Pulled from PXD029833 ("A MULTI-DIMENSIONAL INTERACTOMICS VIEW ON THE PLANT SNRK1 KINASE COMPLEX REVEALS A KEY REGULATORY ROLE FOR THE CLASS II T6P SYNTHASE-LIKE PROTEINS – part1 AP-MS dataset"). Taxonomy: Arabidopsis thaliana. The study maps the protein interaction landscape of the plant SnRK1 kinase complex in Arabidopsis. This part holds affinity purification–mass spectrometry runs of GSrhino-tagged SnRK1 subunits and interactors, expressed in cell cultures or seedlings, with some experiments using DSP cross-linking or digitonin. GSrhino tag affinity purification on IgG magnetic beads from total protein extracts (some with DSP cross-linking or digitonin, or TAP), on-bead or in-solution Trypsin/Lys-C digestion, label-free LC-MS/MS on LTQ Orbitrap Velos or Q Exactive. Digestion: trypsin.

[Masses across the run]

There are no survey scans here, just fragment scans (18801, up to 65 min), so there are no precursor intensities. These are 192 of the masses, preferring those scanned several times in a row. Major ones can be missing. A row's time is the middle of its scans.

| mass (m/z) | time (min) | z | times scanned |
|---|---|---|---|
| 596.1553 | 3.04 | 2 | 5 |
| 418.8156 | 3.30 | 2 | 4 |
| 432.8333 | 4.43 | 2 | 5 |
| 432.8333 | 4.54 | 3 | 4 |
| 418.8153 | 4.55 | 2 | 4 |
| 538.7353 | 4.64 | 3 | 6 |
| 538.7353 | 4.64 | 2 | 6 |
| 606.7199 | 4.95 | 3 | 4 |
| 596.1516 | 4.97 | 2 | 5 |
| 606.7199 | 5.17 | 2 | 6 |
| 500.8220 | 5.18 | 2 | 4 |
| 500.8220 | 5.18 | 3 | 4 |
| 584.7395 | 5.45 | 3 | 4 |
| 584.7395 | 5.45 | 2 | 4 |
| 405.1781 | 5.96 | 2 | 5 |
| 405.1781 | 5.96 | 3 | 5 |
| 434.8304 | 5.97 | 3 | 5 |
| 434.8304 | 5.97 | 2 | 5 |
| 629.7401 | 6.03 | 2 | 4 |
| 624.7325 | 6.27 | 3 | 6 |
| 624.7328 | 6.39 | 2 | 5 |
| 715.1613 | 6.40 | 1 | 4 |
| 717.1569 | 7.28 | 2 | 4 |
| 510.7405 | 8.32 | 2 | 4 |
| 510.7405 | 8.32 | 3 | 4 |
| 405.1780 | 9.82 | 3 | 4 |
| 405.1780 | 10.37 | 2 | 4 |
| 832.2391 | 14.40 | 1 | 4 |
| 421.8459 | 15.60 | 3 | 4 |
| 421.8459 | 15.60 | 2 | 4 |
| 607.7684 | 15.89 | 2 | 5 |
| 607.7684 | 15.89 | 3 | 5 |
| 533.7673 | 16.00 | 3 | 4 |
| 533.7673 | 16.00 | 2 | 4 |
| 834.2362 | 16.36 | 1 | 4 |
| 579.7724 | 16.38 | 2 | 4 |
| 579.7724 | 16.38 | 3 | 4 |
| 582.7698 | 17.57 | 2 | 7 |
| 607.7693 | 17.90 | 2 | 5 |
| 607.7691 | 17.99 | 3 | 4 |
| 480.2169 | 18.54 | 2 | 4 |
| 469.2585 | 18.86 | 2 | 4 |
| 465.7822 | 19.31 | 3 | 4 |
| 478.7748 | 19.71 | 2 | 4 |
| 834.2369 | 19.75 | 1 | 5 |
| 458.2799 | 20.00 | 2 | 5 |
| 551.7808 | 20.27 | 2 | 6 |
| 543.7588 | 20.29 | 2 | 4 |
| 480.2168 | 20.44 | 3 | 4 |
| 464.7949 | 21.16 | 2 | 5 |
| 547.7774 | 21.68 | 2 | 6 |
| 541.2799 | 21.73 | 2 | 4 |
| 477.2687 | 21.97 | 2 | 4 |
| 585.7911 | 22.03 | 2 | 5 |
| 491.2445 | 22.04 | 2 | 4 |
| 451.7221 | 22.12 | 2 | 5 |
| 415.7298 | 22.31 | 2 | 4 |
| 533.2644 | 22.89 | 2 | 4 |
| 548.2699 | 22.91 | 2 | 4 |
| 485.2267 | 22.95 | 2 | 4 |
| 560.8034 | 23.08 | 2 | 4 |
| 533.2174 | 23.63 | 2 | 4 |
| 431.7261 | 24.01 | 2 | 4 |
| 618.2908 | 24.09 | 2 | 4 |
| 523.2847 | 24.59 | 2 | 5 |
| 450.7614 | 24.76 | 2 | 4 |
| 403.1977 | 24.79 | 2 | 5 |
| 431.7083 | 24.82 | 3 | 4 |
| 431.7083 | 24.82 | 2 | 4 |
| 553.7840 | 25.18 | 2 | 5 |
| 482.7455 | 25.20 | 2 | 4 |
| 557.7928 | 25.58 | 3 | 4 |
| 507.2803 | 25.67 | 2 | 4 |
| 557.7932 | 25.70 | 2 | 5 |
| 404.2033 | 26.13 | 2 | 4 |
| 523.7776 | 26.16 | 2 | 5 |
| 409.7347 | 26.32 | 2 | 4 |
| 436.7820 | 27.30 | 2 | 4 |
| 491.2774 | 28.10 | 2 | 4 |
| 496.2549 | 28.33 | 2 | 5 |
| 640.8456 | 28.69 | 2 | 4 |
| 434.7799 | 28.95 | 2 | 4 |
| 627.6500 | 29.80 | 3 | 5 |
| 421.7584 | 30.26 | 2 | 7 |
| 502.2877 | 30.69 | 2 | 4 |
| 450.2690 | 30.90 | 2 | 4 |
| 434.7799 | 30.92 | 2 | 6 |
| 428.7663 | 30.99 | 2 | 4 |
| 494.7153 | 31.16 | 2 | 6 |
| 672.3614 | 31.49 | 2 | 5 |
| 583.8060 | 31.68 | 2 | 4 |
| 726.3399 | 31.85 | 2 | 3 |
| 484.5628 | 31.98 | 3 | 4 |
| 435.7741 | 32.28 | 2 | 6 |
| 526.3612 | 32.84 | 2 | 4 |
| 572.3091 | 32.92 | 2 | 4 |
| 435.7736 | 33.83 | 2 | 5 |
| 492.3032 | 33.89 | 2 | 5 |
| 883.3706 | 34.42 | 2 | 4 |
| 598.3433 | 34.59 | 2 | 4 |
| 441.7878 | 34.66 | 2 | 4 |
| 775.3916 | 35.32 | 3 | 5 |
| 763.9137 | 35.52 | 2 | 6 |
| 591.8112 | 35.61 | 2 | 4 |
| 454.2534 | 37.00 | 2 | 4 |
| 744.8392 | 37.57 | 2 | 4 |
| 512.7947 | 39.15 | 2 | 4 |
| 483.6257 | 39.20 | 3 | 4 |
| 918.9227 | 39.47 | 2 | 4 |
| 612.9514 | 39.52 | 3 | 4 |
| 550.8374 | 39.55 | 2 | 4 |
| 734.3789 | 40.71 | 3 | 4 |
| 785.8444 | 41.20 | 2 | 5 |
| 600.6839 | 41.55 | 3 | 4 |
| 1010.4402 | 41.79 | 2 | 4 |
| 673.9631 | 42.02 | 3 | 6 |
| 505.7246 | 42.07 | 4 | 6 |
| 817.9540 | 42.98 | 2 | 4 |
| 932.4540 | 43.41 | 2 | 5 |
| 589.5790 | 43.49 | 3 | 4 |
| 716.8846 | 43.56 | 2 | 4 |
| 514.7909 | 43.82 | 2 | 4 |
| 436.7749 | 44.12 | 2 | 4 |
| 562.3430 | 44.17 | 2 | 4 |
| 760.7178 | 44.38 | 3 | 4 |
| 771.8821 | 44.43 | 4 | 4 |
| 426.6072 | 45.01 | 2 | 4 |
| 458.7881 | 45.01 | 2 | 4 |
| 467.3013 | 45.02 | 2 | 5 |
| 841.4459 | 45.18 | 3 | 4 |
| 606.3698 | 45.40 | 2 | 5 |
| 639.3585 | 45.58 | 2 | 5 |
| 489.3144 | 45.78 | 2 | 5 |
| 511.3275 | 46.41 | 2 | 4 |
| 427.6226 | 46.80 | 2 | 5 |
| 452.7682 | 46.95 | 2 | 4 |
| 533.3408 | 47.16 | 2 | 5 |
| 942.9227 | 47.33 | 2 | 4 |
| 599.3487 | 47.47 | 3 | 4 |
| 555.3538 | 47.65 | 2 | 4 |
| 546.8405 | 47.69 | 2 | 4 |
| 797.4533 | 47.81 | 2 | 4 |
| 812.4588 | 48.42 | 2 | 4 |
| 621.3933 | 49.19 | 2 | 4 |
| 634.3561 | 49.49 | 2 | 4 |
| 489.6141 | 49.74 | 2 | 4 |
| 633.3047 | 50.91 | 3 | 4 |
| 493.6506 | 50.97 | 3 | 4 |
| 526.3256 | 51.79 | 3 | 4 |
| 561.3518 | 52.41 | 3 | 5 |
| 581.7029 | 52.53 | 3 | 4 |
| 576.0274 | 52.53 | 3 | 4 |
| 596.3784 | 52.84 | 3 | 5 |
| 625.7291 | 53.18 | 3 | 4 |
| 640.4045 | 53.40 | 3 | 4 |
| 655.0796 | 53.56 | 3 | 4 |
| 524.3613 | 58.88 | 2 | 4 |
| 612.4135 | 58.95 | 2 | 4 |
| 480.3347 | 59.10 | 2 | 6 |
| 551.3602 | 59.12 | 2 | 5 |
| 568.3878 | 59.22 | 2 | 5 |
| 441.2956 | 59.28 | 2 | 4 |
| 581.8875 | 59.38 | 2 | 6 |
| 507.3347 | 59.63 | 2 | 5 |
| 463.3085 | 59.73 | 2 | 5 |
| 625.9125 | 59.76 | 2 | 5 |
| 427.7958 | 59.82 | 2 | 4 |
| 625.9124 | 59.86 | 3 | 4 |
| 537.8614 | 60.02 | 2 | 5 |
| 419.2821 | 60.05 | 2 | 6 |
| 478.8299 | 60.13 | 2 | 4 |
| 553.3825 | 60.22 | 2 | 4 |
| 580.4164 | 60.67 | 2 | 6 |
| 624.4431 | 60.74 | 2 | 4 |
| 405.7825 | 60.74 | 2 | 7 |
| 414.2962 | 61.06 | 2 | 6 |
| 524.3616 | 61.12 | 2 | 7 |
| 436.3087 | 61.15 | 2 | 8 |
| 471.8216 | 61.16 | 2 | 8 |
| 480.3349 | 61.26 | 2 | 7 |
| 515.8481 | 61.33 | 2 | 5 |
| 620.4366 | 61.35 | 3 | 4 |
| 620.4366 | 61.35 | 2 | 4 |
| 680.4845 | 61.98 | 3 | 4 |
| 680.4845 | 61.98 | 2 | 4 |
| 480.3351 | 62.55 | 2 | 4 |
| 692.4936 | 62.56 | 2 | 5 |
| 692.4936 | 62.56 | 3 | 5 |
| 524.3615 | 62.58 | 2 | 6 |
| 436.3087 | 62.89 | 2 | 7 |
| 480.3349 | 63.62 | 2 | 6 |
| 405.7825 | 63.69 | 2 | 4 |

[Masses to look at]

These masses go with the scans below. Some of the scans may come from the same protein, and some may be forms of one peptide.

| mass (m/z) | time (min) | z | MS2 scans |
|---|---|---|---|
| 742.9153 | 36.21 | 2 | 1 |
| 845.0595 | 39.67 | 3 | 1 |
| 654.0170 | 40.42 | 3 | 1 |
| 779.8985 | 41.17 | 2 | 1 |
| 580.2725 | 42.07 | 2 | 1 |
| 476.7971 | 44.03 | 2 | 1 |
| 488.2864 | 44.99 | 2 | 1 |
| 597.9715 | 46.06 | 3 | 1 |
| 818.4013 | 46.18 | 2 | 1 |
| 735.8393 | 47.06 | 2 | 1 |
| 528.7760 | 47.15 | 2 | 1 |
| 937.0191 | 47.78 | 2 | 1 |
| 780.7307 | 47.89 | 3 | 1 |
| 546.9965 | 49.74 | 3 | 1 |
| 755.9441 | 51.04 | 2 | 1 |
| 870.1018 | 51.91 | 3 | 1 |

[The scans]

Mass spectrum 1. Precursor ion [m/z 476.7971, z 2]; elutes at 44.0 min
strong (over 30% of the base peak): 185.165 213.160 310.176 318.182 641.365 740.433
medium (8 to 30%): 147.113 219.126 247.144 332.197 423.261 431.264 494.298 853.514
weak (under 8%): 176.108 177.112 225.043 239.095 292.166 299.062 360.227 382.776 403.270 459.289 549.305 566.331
Assignment: VLVFALYK
Match confidence: firm
Source protein: DEAD-box ATP-dependent RNA helicase 5 (RH5, Q9C551)
Peak labels:
y(6) 740.43
a(2) 185.17
y(2) 310.18
y(5) 641.37
b(2) 213.16
internal VFA 318.18
y(7) 853.51
y(4) 494.30
internal VF 247.14
y(3) 423.26
internal LVFA 431.26
internal FAL 332.20
y(1) 147.11
y(2)-H2O 292.17
internal LVF 360.23

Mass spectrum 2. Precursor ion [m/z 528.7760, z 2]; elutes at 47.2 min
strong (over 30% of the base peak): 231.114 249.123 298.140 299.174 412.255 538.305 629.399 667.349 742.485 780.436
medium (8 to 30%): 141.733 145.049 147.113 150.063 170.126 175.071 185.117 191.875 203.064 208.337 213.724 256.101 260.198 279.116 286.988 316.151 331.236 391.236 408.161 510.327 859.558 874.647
Assignment: EFLEFMLK
Match confidence: firm
Source protein: Alpha-taxilin-like protein (At5g50840, F4KAG0)
Peak labels:
y(5) 667.35
y(6) 780.44
y(4) 538.31
a(2) 249.12
internal EFM 408.16
y(2) 260.20
y(3) 391.24
y(1) 147.11

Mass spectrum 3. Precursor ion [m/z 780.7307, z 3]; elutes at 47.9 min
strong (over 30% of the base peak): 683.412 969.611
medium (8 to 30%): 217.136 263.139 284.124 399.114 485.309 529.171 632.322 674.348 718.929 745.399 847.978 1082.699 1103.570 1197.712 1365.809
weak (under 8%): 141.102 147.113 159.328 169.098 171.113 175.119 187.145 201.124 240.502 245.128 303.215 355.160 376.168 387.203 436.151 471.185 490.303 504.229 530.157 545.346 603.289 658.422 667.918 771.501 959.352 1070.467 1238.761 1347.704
Assignment: EGDNMVEEAPADIPTLLELKR
Match confidence: firm
Source protein: 26S proteasome non-ATPase regulatory subunit 12 homolog A (RPN5A, Q9FIB6)
Peak labels:
y(8) 969.61
y(12)++ 683.41
internal PAD 284.12
y(12) 1365.81
y(8)++ 485.31
y(15)++ 847.98
b(5)-H2O 529.17
y(13)++ 718.93
y(10) 1197.71
y(9) 1082.70
b(4)-NH3 399.11
y(6) 771.50
y(1) 175.12
internal APAD 355.16
y(5) 658.42
y(4) 545.35
y(2) 303.22
b(5)-NH3 530.16
internal AP-CO 141.10
internal AP 169.10

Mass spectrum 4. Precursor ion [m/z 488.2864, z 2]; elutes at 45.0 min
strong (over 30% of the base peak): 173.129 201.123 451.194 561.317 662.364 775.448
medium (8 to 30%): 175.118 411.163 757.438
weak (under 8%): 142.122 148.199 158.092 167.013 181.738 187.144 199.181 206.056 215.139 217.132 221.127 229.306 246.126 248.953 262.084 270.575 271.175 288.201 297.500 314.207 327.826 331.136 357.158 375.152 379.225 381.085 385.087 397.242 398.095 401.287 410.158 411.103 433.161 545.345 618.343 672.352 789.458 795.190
Assignment: SLLTC(cam)ILR
Match confidence: firm
Source protein: DUF7725 domain-containing protein (AN1_LOCUS25624, A0A654GAV0)
Peak labels:
y(6) 775.45
y(5) 662.36
a(2) 173.13
y(4) 561.32
b(2) 201.12
y(6)-H2O 757.44
y(1) 175.12
internal LT 215.14
y(3) 401.29
y(6)-H2O++ 379.23
internal LT-CO 187.14
internal TC(cam) 262.08
y(2) 288.20
y(2)-NH3 271.18
b(3) 314.21
b(4)-H2O 397.24
y(1)-NH3 158.09

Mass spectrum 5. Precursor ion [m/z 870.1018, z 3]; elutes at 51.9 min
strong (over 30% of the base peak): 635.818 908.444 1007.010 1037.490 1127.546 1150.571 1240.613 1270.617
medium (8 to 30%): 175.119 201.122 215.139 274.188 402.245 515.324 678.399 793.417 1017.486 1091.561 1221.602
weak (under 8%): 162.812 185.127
Assignment: LDDFVASHLELFAIEDDYIQVR
Match confidence: firm
Source protein: DUF7725 domain-containing protein (AN1_LOCUS25624, A0A654GAV0)
Peak labels:
y(8) 1037.49
b(11) 1240.61
y(9) 1150.57
y(7) 908.44
b(10) 1127.55
y(10) 1221.60
y(6) 793.42
y(5) 678.40
y(1) 175.12
y(4) 515.32
y(2) 274.19
y(3) 402.25
a(2) 201.12
internal AI 185.13

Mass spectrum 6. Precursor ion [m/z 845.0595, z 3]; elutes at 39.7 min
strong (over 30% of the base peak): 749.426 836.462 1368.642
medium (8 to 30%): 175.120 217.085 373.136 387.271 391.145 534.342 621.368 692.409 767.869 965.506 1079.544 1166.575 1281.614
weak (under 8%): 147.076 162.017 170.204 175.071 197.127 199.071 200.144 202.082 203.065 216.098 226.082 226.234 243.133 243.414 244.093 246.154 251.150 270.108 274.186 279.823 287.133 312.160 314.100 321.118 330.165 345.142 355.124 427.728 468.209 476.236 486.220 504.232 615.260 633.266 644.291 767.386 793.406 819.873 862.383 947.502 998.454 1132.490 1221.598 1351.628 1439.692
Assignment: not identified

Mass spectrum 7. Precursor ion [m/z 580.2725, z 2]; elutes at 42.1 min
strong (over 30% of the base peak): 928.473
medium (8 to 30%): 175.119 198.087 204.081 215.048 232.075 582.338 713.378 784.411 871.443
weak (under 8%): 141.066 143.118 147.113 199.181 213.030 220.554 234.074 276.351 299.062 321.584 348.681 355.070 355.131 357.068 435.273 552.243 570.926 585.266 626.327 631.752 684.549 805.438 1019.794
Assignment: AC(cam)GSAMFFIR
Match confidence: firm
Source protein: Ribosomal protein L1p/L10e family (T20N10_10, Q9LXT5)
Peak labels:
y(8) 928.47
y(6) 784.41
y(7) 871.44
y(5) 713.38
y(4) 582.34
b(2) 232.08
a(2) 204.08
y(1) 175.12
y(3) 435.27
y(5)-NH3++ 348.68

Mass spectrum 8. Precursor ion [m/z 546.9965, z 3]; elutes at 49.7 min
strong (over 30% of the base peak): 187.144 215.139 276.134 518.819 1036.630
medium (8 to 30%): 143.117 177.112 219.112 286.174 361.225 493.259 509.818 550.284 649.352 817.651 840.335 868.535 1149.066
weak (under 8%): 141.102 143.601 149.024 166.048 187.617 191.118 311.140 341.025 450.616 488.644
Assignment: TLAFGIPAIMHVLKK
Match confidence: good
Source protein: DEAD-box ATP-dependent RNA helicase 5 (RH5, Q9C551)
Peak labels:
a(2) 187.14
y(9) 1036.63
y(9)++ 518.82
internal AFG 276.13
b(2) 215.14
internal AF 219.11
y(7) 868.54
b(3) 286.17
internal AF-CO 191.12

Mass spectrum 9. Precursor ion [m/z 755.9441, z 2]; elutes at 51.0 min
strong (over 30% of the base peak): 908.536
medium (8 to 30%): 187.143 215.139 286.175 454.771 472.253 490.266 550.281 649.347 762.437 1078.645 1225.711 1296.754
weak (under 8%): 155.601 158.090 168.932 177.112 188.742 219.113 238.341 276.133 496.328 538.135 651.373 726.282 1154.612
Relative to scan 8, this peptide measures about 128.09 Da lighter. Recurring here: scan 8's b(2) and b(3). Shifted by that mass, divided by the ion's charge: scan 8's y(9) to 908.54 (y(8) here), y(9)++ to 454.77 (y(8)++ here).
Assignment: TLAFGIPAIMHVLK
Match confidence: good
Source protein: DEAD-box ATP-dependent RNA helicase 5 (RH5, Q9C551)
Peak labels:
y(8) 908.54
y(10) 1078.65
a(2) 187.14
b(2) 215.14
y(11) 1225.71
internal PAIMHV 649.35
y(8)++ 454.77
b(3) 286.18
b(5) 490.27
b(5)-H2O 472.25
y(12) 1296.75
internal PAIMH 550.28
internal AFG 276.13
y(4) 496.33
internal AF 219.11

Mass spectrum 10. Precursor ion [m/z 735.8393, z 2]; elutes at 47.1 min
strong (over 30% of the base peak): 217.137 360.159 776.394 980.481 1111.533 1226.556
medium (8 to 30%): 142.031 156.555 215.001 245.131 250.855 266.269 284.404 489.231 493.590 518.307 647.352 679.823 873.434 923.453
Assignment: MLDMGFEEPVRF
Match confidence: firm
Source protein: DEAD-box ATP-dependent RNA helicase 5 (RH5, Q9C551)
Peak labels:
y(10) 1226.56
y(8) 980.48
a(2) 217.14
b(3) 360.16
y(9) 1111.53
y(6) 776.39
y(4) 518.31
y(7) 923.45
b(2) 245.13
y(5) 647.35

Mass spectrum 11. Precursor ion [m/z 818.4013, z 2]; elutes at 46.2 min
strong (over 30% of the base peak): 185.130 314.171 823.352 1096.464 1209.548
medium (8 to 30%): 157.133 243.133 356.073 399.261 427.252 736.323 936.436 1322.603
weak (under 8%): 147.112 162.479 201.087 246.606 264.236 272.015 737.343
Assignment: LAELLC(cam)LSMEEAEK
Match confidence: firm
Source protein: 26S proteasome non-ATPase regulatory subunit 12 homolog A (RPN5A, Q9FIB6)
Peak labels:
y(9) 1096.46
b(3) 314.17
y(10) 1209.55
y(7) 823.35
b(2) 185.13
y(8) 936.44
y(6) 736.32
b(4) 427.25
internal EL 243.13
a(2) 157.13
a(4) 399.26
internal AE 201.09
y(1) 147.11

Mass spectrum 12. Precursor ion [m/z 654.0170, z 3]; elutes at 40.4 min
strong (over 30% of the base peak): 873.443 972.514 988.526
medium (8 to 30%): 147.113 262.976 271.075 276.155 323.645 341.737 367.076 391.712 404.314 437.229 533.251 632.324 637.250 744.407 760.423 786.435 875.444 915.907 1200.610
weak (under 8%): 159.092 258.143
Assignment: YLRVPDEVIDKVQEEK
Match confidence: firm
Source protein: Sm-like protein LSM4 (LSM4, F4K4E3)
Peak labels:
b(7) 873.44
b(8) 972.51
y(8) 988.53
y(7) 875.44
b(6) 744.41
y(5) 632.32
y(1) 147.11
y(6) 760.42
b(7)++ 437.23
y(2) 276.16
b(10) 1200.61
y(4) 533.25
y(2)-H2O 258.14

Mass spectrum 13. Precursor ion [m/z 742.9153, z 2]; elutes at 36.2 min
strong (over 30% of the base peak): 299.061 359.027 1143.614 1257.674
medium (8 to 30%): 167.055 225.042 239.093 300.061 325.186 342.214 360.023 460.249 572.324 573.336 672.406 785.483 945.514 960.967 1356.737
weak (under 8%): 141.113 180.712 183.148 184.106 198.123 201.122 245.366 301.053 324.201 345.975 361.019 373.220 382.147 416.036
Assignment: KVNPTC(cam)LVLSPTR
Match confidence: firm
Source protein: DEAD-box ATP-dependent RNA helicase 5 (RH5, Q9C551)
Peak labels:
y(10) 1143.61
y(11) 1257.67
y(4) 460.25
y(7) 785.48
y(6) 672.41
y(10)++ 572.32
y(8) 945.51
b(3) 342.21
y(12) 1356.74
b(3)-NH3 325.19
y(5) 573.34
b(3)-H2O 324.20
y(3) 373.22
internal LS 201.12

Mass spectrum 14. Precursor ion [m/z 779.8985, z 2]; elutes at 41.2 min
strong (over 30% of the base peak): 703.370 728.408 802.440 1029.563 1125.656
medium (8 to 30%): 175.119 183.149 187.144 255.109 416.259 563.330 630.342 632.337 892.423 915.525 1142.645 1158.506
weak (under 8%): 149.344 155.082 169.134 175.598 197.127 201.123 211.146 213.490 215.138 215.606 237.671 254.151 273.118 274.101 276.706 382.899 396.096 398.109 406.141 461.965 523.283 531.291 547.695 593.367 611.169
Assignment: EGSC(cam)PLLVATDVAAR
Match confidence: firm
Source protein: DEAD-box ATP-dependent RNA helicase 5 (RH5, Q9C551)
Peak labels:
y(11) 1125.66
y(8) 802.44
y(7) 703.37
y(9) 915.53
y(1) 175.12
y(6) 632.34
y(11)++ 563.33
internal PL-CO 183.15
y(4) 416.26
y(5) 531.29
internal PL 211.15
b(3) 274.10

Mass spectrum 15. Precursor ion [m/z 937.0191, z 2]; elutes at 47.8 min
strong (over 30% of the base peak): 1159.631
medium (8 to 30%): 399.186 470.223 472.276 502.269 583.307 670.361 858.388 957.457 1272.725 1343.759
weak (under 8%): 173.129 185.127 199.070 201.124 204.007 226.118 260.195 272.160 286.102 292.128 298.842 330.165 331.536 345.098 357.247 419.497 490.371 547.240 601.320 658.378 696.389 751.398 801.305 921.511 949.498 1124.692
Assignment: LSESLALPIYQSVPDLK
Match confidence: firm
Source protein: Ribosomal protein L1p/L10e family (T20N10_10, Q9LXT5)
Peak labels:
y(10) 1159.63
y(4) 472.28
y(11) 1272.73
y(12) 1343.76
b(4)-H2O 399.19
b(6)-H2O 583.31
internal PIYQ 502.27
y(8) 949.50
b(6) 601.32
internal SLA 272.16
b(2) 201.12
y(6) 658.38
internal LA 185.13
b(3) 330.17
b(7)-H2O 696.39
y(2) 260.20
internal YQ 292.13
a(2) 173.13

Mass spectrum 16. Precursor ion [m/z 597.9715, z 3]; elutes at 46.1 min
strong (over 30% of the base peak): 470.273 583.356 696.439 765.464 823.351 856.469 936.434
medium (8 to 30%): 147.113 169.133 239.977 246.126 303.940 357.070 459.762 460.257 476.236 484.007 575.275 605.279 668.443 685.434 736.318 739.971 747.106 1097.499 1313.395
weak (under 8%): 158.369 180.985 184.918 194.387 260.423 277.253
Relative to scan 11, this peptide measures about 156.10 Da heavier. Recurring here: scan 11's y(1), y(6), y(7) and y(8). Moved by the same mass: that scan's b(3) to 470.27 (b(4) here), b(4) to 583.36 (b(5) here).
Assignment: RLAELLC(cam)LSMEEAEK
Match confidence: firm
Source protein: 26S proteasome non-ATPase regulatory subunit 12 homolog A (RPN5A, Q9FIB6)
Peak labels:
y(7) 823.35
b(6) 696.44
b(5) 583.36
b(7) 856.47
b(4) 470.27
y(8) 936.43
y(6) 736.32
y(4) 476.24
a(6) 668.44
y(5) 605.28
y(1) 147.11

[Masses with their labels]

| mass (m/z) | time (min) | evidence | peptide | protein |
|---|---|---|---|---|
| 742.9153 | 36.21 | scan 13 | KVNPTC(cam)LVLSPTR | RH5 |
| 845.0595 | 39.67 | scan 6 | no label | - |
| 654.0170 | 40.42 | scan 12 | YLRVPDEVIDKVQEEK | LSM4 |
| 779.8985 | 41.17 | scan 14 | EGSC(cam)PLLVATDVAAR | RH5 |
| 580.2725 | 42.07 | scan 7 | AC(cam)GSAMFFIR | Ribosomal protein L1p/L10e family (Q9LXT5) |
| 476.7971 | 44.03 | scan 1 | VLVFALYK | RH5 |
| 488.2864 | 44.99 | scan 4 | SLLTC(cam)ILR | DUF7725 domain-containing protein (A0A654GAV0) |
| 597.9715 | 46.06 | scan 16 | RLAELLC(cam)LSMEEAEK | RPN5A |
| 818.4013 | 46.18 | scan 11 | LAELLC(cam)LSMEEAEK | RPN5A |
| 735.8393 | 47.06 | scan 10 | MLDMGFEEPVRF | RH5 |
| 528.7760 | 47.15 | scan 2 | EFLEFMLK | Alpha-taxilin-like protein (F4KAG0) |
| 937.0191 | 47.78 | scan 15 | LSESLALPIYQSVPDLK | Ribosomal protein L1p/L10e family (Q9LXT5) |
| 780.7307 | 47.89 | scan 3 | EGDNMVEEAPADIPTLLELKR | RPN5A |
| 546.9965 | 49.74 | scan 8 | TLAFGIPAIMHVLKK | RH5 |
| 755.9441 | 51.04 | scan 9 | TLAFGIPAIMHVLK | RH5 |
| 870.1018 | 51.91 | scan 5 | LDDFVASHLELFAIEDDYIQVR | DUF7725 domain-containing protein (A0A654GAV0) |

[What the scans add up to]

- Scans 1, 8, 9, 10, 13 and 14: 6 peptides of DEAD-box ATP-dependent RNA helicase 5 (RH5, Q9C551). These scans cover residues 165-179, 189-201, 277-288, 369-376 and 414-428 of its 537 residues.
- Scans 3, 11 and 16: 3 peptides of 26S proteasome non-ATPase regulatory subunit 12 homolog A (RPN5A, Q9FIB6). These scans cover residues 194-214 and 360-374 of its 442 residues.
- Scans 4 and 5: 2 peptides of DUF7725 domain-containing protein (AN1_LOCUS25624, A0A654GAV0). These scans cover residues 554-561 and 598-619 of its 682 residues.
- Scans 7 and 15: 2 peptides of Ribosomal protein L1p/L10e family (T20N10_10, Q9LXT5). These scans cover residues 193-202 and 250-266 of its 446 residues.